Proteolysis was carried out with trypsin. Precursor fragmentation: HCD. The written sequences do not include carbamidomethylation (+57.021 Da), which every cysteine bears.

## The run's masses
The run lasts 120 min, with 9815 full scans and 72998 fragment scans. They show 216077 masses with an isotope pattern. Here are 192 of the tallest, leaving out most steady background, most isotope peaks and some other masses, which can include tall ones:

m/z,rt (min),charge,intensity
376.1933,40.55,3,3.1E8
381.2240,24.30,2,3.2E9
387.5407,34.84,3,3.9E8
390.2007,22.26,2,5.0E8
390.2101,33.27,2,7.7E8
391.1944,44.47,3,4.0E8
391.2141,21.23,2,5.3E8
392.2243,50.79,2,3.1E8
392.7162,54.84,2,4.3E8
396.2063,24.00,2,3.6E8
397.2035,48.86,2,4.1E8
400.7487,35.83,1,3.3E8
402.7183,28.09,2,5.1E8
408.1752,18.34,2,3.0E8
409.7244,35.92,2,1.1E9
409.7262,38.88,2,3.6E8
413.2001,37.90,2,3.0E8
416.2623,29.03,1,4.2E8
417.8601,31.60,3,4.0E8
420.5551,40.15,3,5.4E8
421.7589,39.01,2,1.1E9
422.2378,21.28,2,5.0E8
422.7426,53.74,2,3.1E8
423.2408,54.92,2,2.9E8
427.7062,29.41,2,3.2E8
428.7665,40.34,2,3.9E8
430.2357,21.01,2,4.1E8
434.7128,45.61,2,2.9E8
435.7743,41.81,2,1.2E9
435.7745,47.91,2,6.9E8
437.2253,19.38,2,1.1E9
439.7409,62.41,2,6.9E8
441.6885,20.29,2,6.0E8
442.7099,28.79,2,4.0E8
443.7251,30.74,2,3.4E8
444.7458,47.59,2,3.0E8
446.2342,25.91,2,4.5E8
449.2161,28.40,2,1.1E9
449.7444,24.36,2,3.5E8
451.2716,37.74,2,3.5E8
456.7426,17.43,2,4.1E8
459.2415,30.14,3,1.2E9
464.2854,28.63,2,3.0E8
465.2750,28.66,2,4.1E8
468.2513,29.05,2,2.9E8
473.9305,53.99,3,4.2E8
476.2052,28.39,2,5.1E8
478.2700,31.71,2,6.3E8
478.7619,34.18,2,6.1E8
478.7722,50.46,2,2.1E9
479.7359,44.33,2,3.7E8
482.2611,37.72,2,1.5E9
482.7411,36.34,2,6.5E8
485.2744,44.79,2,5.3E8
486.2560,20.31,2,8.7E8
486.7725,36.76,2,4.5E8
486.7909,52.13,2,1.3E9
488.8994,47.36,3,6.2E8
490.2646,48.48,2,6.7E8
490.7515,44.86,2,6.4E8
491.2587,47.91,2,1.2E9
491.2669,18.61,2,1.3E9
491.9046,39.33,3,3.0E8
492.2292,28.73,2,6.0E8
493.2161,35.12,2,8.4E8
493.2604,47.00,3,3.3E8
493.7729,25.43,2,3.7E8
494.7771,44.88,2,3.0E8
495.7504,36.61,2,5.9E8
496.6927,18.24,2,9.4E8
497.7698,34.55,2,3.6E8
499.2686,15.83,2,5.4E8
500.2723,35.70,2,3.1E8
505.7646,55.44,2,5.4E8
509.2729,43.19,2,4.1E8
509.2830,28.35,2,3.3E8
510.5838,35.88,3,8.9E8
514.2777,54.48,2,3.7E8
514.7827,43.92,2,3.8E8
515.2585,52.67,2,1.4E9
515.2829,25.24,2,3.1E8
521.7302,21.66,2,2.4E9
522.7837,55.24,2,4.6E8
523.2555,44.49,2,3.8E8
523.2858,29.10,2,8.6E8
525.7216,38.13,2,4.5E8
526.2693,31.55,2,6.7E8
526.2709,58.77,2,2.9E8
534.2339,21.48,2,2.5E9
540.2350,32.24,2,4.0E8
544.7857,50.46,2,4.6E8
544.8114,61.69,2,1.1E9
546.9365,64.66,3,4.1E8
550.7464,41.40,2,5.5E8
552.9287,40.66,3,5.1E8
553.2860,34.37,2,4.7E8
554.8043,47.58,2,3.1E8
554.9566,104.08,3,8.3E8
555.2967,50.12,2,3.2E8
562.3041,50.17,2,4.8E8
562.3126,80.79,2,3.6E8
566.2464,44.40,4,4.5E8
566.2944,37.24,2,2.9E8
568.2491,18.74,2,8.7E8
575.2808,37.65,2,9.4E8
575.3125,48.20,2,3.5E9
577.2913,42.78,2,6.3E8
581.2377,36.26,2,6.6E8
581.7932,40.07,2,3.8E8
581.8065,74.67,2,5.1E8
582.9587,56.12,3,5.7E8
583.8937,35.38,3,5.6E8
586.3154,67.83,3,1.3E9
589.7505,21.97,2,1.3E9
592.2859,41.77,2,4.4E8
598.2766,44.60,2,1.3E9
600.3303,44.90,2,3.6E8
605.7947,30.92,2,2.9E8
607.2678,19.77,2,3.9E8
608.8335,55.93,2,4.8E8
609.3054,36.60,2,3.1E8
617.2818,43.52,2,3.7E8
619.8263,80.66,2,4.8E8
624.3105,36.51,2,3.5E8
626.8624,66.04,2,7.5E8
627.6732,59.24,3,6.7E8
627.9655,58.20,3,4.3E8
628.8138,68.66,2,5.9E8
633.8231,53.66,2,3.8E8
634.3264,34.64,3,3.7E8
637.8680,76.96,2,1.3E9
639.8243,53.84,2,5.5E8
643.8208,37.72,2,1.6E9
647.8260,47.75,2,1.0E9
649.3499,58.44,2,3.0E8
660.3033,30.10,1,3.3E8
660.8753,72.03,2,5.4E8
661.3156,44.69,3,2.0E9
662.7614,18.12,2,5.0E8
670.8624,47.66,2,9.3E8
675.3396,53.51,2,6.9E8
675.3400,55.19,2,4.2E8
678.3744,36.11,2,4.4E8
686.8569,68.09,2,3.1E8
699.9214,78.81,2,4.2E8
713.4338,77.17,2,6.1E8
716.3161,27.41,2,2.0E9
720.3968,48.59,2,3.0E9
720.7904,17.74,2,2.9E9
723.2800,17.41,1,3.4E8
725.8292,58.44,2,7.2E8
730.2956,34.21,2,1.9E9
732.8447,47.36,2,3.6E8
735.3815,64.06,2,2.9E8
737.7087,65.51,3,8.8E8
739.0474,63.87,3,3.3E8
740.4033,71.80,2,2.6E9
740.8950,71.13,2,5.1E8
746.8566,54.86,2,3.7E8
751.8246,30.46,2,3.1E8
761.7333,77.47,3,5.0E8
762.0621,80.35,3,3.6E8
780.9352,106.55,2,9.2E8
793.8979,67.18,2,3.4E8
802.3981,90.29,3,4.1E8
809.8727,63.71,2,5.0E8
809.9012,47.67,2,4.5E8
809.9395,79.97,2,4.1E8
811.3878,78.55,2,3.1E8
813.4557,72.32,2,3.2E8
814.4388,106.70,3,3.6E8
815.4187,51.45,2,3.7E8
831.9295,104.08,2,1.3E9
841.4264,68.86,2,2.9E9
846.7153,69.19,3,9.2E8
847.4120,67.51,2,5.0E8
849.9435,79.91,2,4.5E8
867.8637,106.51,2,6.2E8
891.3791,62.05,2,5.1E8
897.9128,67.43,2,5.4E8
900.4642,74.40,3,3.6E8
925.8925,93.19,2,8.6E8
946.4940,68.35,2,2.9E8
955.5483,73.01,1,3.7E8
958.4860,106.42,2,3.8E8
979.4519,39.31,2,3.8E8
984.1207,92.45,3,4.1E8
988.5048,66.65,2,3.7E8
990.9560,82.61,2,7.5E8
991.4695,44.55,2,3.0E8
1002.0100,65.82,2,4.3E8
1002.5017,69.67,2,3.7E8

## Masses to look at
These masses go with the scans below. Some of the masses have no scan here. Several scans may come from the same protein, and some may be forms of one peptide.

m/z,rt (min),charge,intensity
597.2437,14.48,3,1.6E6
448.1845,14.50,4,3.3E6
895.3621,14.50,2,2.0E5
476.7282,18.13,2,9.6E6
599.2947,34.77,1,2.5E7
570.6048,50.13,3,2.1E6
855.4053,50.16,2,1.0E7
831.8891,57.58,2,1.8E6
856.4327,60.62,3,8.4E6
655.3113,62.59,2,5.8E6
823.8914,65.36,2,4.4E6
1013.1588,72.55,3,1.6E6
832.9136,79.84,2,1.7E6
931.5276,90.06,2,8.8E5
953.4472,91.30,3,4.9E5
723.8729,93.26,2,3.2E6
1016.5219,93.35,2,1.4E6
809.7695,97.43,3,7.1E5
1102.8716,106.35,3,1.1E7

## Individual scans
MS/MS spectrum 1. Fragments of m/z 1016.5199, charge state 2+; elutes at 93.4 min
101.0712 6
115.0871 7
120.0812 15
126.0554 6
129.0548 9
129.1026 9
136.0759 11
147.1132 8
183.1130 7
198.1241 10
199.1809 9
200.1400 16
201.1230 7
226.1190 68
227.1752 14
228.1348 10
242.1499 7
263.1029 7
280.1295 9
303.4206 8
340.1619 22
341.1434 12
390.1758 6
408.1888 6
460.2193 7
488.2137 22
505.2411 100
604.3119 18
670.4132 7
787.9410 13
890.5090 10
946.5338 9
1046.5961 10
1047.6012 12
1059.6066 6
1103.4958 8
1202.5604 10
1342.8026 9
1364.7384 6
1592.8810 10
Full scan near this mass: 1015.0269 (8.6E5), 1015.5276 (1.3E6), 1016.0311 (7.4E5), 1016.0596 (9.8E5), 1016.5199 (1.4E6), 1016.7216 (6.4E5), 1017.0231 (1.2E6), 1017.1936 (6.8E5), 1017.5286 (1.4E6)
Rank 1: VFDGELQEGQVLIVPQNF [0.90]
Ion assignments:
m/z 101.0712: Q immonium
m/z 120.0812: F immonium
m/z 263.1029: y_2-NH3+
m/z 280.1295: y_2+
m/z 340.1619: internal PQN
m/z 390.1758: y_3-H2O+
m/z 408.1888: y_3+
m/z 488.2137: y_4-NH3+
m/z 505.2411: y_4+
m/z 604.3119: y_5+
m/z 1103.4958: b_10+
m/z 1202.5604: b_11+

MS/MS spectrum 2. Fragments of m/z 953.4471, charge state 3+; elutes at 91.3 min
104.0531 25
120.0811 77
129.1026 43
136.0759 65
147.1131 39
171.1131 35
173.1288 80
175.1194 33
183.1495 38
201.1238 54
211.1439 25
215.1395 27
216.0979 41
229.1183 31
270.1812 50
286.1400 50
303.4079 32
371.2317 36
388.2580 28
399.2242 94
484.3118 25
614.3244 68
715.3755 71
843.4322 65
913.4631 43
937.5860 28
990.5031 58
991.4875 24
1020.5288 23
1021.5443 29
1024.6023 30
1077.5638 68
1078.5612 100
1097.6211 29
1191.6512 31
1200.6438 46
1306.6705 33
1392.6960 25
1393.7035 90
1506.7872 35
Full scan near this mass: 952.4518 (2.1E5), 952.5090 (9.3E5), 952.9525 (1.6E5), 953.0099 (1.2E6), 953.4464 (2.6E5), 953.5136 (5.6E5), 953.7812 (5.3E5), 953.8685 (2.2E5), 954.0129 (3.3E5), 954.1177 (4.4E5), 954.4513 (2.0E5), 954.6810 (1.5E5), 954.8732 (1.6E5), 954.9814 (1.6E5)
Rank 1: VVATGYADCGFDVDMGPLFQTPAEAAR [0.90]
Ion assignments:
m/z 104.0531: M immonium
m/z 120.0811: F immonium
m/z 136.0759: Y immonium
m/z 175.1194: y_1+
m/z 270.1812: b_3+
m/z 371.2317: b_4+
m/z 614.3244: y_6+
m/z 715.3755: y_7+
m/z 843.4322: y_8+
m/z 990.5031: y_9+
m/z 1200.6438: y_11+

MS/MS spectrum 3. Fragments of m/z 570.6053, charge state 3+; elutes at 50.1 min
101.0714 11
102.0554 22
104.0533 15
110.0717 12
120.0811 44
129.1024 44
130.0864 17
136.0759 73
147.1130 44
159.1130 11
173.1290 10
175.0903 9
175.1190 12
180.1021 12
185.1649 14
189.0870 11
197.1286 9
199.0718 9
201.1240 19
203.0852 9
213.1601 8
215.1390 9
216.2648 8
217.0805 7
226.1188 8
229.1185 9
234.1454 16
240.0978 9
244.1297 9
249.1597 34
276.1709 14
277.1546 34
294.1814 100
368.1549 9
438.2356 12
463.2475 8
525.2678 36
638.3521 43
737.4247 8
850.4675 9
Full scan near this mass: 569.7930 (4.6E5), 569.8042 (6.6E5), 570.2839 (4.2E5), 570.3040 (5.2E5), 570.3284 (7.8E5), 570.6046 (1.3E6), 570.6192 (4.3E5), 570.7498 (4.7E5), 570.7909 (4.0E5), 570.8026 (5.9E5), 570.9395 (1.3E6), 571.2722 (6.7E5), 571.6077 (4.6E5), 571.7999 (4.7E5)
Rank 1: QQQEEEGGSVLSGFSK [0.90]
Ion assignments:
m/z 101.0714: a_1+
m/z 102.0554: E immonium
m/z 120.0811: F immonium
m/z 129.1024: y_1-H2O+
m/z 130.0864: y_1-NH3+
m/z 147.1130: y_1+
m/z 226.1188: internal GSV-H2O
m/z 234.1454: y_2+
m/z 240.0978: b_2-NH3+
m/z 244.1297: internal GSV
m/z 368.1549: b_3-NH3+
m/z 438.2356: y_4+
m/z 525.2678: y_5+
m/z 638.3521: y_6+
m/z 737.4247: y_7+

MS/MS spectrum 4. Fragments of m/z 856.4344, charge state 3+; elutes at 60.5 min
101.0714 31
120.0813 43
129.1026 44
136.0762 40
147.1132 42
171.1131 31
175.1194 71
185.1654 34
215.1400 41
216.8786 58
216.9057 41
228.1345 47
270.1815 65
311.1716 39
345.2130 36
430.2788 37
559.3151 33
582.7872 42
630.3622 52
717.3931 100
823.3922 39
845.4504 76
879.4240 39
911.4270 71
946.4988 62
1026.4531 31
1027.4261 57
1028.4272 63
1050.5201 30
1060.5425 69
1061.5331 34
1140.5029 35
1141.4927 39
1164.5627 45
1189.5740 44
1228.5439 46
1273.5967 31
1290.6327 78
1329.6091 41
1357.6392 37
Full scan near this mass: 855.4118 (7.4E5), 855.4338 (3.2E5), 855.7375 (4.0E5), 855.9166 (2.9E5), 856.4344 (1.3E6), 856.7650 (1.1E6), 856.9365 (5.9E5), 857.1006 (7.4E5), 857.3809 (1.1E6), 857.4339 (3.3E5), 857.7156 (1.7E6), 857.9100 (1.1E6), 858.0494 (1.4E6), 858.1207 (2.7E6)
Rank 1: QSLQAM[Oxidation]CSSLGKEKQIMAAELAR at M+1 [0.50]; else QSLQAMCSSLGKEKQIM[Oxidation]AAELAR at M+1 [0.05]
Ion assignments, taking the likeliest candidate:
m/z 101.0714: a_1+
m/z 175.1194: y_1+
m/z 311.1716: b_3-H2O+
m/z 559.3151: y_5+
m/z 630.3622: y_6+
m/z 946.4988: y_17++

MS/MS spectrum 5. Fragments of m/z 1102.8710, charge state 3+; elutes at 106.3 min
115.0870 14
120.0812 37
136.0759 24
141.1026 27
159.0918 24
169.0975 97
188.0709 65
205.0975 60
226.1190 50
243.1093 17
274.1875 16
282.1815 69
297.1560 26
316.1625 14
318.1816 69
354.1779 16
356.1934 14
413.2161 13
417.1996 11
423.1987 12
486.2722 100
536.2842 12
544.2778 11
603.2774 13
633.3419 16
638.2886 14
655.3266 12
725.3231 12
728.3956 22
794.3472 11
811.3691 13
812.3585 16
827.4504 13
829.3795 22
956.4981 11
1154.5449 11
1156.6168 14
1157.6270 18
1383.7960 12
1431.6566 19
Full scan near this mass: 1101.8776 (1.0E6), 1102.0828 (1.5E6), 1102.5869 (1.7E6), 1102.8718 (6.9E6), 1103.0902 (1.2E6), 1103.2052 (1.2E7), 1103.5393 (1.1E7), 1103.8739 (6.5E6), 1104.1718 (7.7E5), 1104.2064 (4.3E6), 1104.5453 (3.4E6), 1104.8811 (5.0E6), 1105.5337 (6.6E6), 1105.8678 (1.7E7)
Rank 1: QNIGQNSSPDIYNPQAGSITTATSLDFPALW [0.90]
Ion assignments:
m/z 120.0812: F immonium
m/z 136.0759: Y immonium
m/z 141.1026: internal PA-CO
m/z 159.0918: W immonium
m/z 169.0975: internal PA
m/z 205.0975: y_1+
m/z 226.1190: internal PQ
m/z 243.1093: b_2+
m/z 282.1815: internal PAL
m/z 297.1560: internal PQA
m/z 318.1816: y_2+
m/z 354.1779: internal PQAG
m/z 356.1934: b_3+
m/z 413.2161: b_4+
m/z 417.1996: internal TSLD
m/z 486.2722: y_4+
m/z 603.2774: internal PDIYN
m/z 633.3419: y_5+
m/z 638.2886: b_6-NH3+
m/z 725.3231: b_7-NH3+
m/z 811.3691: b_8-H2O+
m/z 812.3585: b_8-NH3+
m/z 829.3795: b_8+
m/z 1154.5449: b_11+
m/z 1431.6566: b_13+

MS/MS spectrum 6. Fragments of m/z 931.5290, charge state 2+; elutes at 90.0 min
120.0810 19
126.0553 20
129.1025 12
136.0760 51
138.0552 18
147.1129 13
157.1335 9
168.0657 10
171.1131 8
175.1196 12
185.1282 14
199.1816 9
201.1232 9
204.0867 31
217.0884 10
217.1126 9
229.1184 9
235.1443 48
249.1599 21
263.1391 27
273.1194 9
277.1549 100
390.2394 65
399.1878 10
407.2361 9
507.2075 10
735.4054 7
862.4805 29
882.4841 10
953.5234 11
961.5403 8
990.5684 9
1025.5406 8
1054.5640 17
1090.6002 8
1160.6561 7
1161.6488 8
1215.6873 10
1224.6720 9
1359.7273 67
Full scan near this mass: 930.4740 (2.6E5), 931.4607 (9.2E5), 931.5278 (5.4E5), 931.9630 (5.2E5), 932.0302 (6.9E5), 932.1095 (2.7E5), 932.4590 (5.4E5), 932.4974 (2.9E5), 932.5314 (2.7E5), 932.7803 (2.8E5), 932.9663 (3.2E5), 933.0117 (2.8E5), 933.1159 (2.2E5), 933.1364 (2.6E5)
Rank 1: LYLIPTAEVPVTNIYR [0.99]
Ion assignments:
m/z 136.0760: Y immonium
m/z 175.1196: y_1+
m/z 201.1232: internal VT
m/z 229.1184: internal EV
m/z 249.1599: a_2+
m/z 277.1549: b_2+
m/z 390.2394: b_3+
m/z 399.1878: internal PTAE
m/z 862.4805: y_7+
m/z 961.5403: y_8+
m/z 1090.6002: y_9+
m/z 1359.7273: y_12+

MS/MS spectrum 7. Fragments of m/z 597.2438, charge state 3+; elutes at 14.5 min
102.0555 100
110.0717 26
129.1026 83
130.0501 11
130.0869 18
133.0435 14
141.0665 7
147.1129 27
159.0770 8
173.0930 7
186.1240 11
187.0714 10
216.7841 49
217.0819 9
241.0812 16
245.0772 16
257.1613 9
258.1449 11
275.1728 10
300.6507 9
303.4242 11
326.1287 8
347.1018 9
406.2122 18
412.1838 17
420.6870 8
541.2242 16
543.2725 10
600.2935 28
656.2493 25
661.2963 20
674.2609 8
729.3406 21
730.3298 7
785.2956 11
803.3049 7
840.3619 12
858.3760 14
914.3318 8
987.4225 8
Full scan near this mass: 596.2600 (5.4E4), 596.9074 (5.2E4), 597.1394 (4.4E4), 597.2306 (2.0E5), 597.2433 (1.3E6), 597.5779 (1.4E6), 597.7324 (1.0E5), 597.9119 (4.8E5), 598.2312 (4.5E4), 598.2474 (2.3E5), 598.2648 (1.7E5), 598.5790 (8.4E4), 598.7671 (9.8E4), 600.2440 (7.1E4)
Rank 1: EGKDEDEEEEGHMQK [0.99]
Ion assignments:
m/z 102.0555: a_1+
m/z 110.0717: H immonium
m/z 129.1026: y_1-H2O+
m/z 130.0869: y_1-NH3+
m/z 147.1129: y_1+
m/z 159.0770: a_2+
m/z 186.1240: internal GK
m/z 187.0714: b_2+
m/z 217.0819: internal DE-CO
m/z 245.0772: internal DE
m/z 257.1613: y_2-H2O+
m/z 258.1449: y_2-NH3+
m/z 275.1728: y_2+
m/z 300.6507: y_5++
m/z 326.1287: internal GHM
m/z 406.2122: y_3+
m/z 412.1838: b_4-H2O+
m/z 420.6870: y_7-H2O++
m/z 541.2242: b_5-H2O+
m/z 543.2725: y_4+
m/z 600.2935: y_5+
m/z 656.2493: b_6-H2O+
m/z 674.2609: b_6+
m/z 729.3406: y_6+
m/z 785.2956: b_7-H2O+
m/z 803.3049: b_7+
m/z 840.3619: y_7-H2O+
m/z 858.3760: y_7+
m/z 914.3318: b_8-H2O+
m/z 987.4225: y_8+

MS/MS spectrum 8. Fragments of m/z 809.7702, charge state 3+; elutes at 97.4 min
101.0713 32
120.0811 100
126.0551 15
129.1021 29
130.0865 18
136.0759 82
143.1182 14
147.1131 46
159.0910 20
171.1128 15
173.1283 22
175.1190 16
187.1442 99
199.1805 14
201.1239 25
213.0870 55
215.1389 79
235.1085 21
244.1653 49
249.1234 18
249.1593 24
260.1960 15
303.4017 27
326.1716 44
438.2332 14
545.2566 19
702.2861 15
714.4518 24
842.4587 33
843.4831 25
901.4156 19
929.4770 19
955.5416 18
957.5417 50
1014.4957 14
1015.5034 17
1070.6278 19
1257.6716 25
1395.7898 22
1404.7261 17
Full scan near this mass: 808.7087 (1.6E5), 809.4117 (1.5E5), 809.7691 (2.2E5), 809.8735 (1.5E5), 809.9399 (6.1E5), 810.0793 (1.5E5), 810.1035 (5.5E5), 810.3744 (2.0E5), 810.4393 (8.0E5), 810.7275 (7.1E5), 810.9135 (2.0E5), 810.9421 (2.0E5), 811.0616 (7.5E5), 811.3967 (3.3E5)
Rank 1: QYQNQGLSLPDLINEGNLGLIK [0.90]
Ion assignments:
m/z 101.0713: a_1+
m/z 129.1021: y_1-H2O+
m/z 130.0865: y_1-NH3+
m/z 136.0759: Y immonium
m/z 143.1182: internal GL-CO
m/z 147.1131: y_1+
m/z 171.1128: internal GL
m/z 173.1283: internal LS-CO
m/z 187.1442: y_3++
m/z 201.1239: internal LS
m/z 213.0870: internal PD
m/z 260.1960: y_2+
m/z 326.1716: internal LPD
m/z 702.2861: b_6-NH3+
m/z 714.4518: y_7+
m/z 843.4831: y_8+
m/z 901.4156: b_8-H2O+
m/z 957.5417: y_9+
m/z 1014.4957: b_9-H2O+
m/z 1015.5034: b_9-NH3+
m/z 1070.6278: y_10+
m/z 1395.7898: y_13+

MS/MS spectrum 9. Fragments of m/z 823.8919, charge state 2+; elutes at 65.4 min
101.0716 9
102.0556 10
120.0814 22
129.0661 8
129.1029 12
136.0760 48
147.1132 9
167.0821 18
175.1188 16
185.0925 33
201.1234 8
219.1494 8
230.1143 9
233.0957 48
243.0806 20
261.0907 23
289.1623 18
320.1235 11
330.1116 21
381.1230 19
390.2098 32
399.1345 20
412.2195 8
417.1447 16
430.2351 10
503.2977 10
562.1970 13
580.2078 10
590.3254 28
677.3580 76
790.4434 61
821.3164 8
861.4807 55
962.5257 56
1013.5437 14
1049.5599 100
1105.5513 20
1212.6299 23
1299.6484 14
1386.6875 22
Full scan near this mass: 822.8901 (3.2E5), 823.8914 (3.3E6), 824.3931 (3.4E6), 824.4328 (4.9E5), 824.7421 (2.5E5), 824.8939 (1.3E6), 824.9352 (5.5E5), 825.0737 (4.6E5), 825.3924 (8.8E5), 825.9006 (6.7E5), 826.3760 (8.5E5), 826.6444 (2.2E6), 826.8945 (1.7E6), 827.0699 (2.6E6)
Rank 1: EMSSYSTALSSLTGGR [0.99]
Ion assignments:
m/z 102.0556: a_1+
m/z 136.0760: Y immonium
m/z 175.1188: y_1+
m/z 201.1234: internal LS
m/z 233.0957: a_2+
m/z 243.0806: b_2-H2O+
m/z 261.0907: b_2+
m/z 289.1623: y_3+
m/z 330.1116: b_3-H2O+
m/z 390.2098: y_4+
m/z 417.1447: b_4-H2O+
m/z 503.2977: y_5+
m/z 580.2078: b_5-H2O+
m/z 590.3254: y_6+
m/z 677.3580: y_7+
m/z 790.4434: y_8+
m/z 861.4807: y_9+
m/z 962.5257: y_10+
m/z 1049.5599: y_11+
m/z 1212.6299: y_12+
m/z 1299.6484: y_13+
m/z 1386.6875: y_14+

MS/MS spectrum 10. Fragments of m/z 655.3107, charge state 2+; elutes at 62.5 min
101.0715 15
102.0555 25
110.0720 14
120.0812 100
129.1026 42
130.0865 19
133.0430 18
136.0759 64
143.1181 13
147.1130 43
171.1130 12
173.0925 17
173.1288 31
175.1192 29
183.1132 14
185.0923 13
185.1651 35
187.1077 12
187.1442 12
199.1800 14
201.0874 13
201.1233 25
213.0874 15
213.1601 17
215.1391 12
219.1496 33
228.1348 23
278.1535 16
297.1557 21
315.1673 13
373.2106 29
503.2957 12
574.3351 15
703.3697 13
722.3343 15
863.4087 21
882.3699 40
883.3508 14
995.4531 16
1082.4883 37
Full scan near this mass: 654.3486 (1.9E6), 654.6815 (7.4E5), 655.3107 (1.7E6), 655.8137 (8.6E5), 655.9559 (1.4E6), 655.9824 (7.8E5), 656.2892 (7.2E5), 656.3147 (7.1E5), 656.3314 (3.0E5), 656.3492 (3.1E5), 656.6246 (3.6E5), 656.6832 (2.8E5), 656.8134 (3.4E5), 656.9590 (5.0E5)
Rank 1: AGVSICSLEN[Deamidated]MK [0.95]
Ion assignments:
m/z 101.0715: a_2+
m/z 102.0555: E immonium
m/z 129.1026: y_1-H2O+
m/z 130.0865: y_1-NH3+
m/z 133.0430: C(cam) immonium
m/z 147.1130: y_1+
m/z 228.1348: b_3+
m/z 278.1535: y_2+
m/z 297.1557: b_4-H2O+
m/z 315.1673: b_4+
m/z 722.3343: y_6+
m/z 882.3699: y_7+
m/z 995.4531: y_8+
m/z 1082.4883: y_9+

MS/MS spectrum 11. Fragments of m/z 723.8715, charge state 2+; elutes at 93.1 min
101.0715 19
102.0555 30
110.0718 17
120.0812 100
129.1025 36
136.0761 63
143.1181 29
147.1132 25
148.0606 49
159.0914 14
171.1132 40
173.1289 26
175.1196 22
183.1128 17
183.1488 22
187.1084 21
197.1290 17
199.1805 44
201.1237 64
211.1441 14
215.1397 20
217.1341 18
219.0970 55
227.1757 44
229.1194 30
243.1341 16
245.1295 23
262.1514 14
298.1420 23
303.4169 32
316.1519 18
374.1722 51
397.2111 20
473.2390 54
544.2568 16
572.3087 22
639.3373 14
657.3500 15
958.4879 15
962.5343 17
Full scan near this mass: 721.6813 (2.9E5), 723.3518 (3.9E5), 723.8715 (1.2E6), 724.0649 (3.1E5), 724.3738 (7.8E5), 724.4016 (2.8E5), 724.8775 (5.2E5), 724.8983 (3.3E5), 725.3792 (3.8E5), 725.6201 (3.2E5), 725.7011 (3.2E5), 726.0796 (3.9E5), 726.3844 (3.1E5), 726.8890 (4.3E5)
Rank 1: EVSVEIPFEVVAE [0.99]
Ion assignments:
m/z 102.0555: a_1+
m/z 120.0812: F immonium
m/z 148.0606: y_1+
m/z 201.1237: a_2+
m/z 219.0970: y_2+
m/z 229.1194: b_2+
m/z 298.1420: b_3-H2O+
m/z 316.1519: b_3+
m/z 374.1722: internal PFE
m/z 397.2111: b_4-H2O+
m/z 473.2390: internal PFEV
m/z 544.2568: b_5+
m/z 572.3087: internal PFEVV
m/z 639.3373: b_6-H2O+
m/z 657.3500: b_6+

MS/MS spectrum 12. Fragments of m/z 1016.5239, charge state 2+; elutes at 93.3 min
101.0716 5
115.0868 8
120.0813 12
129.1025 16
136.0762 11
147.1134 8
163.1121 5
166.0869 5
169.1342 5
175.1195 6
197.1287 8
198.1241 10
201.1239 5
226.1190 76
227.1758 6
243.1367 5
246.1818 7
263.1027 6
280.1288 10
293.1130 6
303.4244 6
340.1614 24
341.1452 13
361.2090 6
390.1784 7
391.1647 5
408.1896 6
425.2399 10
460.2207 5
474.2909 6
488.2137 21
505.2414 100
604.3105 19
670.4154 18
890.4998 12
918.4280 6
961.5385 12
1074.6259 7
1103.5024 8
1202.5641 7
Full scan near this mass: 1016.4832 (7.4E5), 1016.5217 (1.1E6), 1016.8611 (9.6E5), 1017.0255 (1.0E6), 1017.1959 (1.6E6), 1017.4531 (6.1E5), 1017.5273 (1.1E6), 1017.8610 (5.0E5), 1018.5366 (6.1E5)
The same precursor as scan 1 and at about the same time. Recurring here: scan 1's b_10+, b_11+, y_2+, y_3+, y_4+ and y_5+.
Rank 1: VFDGELQEGQVLIVPQNF [0.90]
Ion assignments:
m/z 101.0716: Q immonium
m/z 120.0813: F immonium
m/z 166.0869: y_1+
m/z 263.1027: y_2-NH3+
m/z 280.1288: y_2+
m/z 340.1614: internal PQN
m/z 390.1784: y_3-H2O+
m/z 391.1647: y_3-NH3+
m/z 408.1896: y_3+
m/z 488.2137: y_4-NH3+
m/z 505.2414: y_4+
m/z 604.3105: y_5+
m/z 918.4280: b_8+
m/z 1103.5024: b_10+
m/z 1202.5641: b_11+

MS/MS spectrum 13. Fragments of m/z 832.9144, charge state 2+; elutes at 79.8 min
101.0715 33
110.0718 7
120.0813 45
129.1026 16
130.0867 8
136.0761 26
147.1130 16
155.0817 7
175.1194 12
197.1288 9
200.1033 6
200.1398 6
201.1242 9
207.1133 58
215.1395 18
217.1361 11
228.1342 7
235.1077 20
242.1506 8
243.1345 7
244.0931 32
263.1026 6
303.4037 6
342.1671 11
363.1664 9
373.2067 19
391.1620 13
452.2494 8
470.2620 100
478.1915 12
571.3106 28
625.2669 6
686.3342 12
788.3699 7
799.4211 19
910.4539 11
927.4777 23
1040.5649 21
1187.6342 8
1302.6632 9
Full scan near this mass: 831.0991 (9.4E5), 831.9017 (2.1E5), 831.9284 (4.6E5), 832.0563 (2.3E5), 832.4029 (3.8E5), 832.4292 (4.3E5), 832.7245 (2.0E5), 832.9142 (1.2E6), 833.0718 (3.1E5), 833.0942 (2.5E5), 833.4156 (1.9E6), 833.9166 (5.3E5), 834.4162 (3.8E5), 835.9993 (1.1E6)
Rank 1: SFQDFLQLDTPPEK [0.99]
Ion assignments:
m/z 101.0715: Q immonium
m/z 120.0813: F immonium
m/z 129.1026: y_1-H2O+
m/z 130.0867: y_1-NH3+
m/z 147.1130: y_1+
m/z 207.1133: a_2+
m/z 235.1077: b_2+
m/z 242.1506: internal LQ
m/z 244.0931: internal QD
m/z 263.1026: internal DF
m/z 363.1664: b_3+
m/z 373.2067: y_3+
m/z 391.1620: internal FQD
m/z 452.2494: y_4-H2O+
m/z 470.2620: y_4+
m/z 478.1915: b_4+
m/z 571.3106: y_5+
m/z 625.2669: b_5+
m/z 686.3342: y_6+
m/z 799.4211: y_7+
m/z 910.4539: y_8-NH3+
m/z 927.4777: y_8+
m/z 1040.5649: y_9+
m/z 1187.6342: y_10+
m/z 1302.6632: y_11+

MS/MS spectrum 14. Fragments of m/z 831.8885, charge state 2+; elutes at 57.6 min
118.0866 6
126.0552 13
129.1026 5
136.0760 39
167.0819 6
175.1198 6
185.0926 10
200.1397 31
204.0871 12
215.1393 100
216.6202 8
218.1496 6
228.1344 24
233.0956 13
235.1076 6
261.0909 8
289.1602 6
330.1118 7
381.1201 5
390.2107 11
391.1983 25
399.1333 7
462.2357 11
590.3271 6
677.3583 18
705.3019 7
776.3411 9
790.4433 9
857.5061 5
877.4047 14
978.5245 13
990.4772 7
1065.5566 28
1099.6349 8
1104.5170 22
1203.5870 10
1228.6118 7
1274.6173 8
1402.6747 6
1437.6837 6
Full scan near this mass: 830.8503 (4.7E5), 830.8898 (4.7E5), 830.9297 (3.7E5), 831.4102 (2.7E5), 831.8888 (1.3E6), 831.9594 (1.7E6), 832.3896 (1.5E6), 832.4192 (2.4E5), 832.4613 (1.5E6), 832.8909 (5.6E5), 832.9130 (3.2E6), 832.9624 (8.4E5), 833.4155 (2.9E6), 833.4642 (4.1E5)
Relative to scan 9, the neutral mass is about 15.99 Da heavier. The peaks in common include scan 9's y_1+, y_3+, y_4+, y_6+, y_7+ and y_8+.
Rank 1: EM[Oxidation]SSYSTALSSLTGGR [0.90]
Ion assignments:
m/z 136.0760: Y immonium
m/z 175.1198: y_1+
m/z 289.1602: y_3+
m/z 390.2107: y_4+
m/z 590.3271: y_6+
m/z 677.3583: y_7+
m/z 790.4433: y_8+

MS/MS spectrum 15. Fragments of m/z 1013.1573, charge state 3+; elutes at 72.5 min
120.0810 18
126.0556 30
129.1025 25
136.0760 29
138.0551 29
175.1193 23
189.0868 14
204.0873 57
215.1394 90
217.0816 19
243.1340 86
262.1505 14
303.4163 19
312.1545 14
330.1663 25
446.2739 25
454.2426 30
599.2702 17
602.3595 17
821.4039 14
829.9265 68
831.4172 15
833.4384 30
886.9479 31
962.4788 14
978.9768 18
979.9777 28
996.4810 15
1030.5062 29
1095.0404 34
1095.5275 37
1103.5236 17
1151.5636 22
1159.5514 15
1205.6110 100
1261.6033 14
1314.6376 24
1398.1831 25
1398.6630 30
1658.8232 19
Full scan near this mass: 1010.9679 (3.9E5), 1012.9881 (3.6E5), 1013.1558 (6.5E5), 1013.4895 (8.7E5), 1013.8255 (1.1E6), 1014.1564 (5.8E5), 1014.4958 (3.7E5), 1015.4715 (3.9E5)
Rank 1: none found

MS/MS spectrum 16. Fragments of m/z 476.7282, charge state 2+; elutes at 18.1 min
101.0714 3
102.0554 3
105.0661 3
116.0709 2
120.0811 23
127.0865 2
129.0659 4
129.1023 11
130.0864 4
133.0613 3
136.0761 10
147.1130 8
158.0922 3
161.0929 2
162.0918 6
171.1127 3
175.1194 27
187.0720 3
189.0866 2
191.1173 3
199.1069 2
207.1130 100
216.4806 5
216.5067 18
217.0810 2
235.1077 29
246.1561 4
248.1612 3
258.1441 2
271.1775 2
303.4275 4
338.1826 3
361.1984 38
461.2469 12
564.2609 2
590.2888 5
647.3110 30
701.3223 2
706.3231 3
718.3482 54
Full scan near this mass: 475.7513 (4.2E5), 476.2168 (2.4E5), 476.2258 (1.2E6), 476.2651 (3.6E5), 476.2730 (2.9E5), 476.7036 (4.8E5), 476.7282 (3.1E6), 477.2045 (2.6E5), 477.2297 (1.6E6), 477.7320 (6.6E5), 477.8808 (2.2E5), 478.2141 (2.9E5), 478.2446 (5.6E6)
Rank 1: SFAGESQAR [0.99]
Ion assignments:
m/z 101.0714: Q immonium
m/z 102.0554: E immonium
m/z 120.0811: F immonium
m/z 129.0659: internal AG
m/z 158.0922: y_1-NH3+
m/z 175.1194: y_1+
m/z 187.0720: internal GE
m/z 189.0866: internal ES-CO
m/z 207.1130: a_2+
m/z 217.0810: internal ES
m/z 235.1077: b_2+
m/z 246.1561: y_2+
m/z 461.2469: y_4+
m/z 590.2888: y_5+
m/z 647.3110: y_6+
m/z 701.3223: y_7-NH3+
m/z 718.3482: y_7+

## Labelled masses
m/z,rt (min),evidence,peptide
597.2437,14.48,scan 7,EGKDEDEEEEGHMQK
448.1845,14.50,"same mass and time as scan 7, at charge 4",EGKDEDEEEEGHMQK
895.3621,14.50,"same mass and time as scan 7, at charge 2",EGKDEDEEEEGHMQK
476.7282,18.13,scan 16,SFAGESQAR
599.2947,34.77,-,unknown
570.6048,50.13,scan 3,QQQEEEGGSVLSGFSK
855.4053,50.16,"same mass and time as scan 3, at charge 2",QQQEEEGGSVLSGFSK
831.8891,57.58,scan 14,EM[Oxidation]SSYSTALSSLTGGR
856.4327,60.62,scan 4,QSLQAM[Oxidation]CSSLGKEKQIMAAELAR at M+1 (uncertain)
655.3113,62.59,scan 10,AGVSICSLEN[Deamidated]MK
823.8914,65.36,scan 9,EMSSYSTALSSLTGGR
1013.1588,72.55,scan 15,unknown
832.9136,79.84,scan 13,SFQDFLQLDTPPEK
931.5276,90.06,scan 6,LYLIPTAEVPVTNIYR
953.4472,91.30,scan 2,VVATGYADCGFDVDMGPLFQTPAEAAR
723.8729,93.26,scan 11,EVSVEIPFEVVAE
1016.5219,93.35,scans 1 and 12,VFDGELQEGQVLIVPQNF
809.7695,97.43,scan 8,QYQNQGLSLPDLINEGNLGLIK
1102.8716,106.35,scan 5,QNIGQNSSPDIYNPQAGSITTATSLDFPALW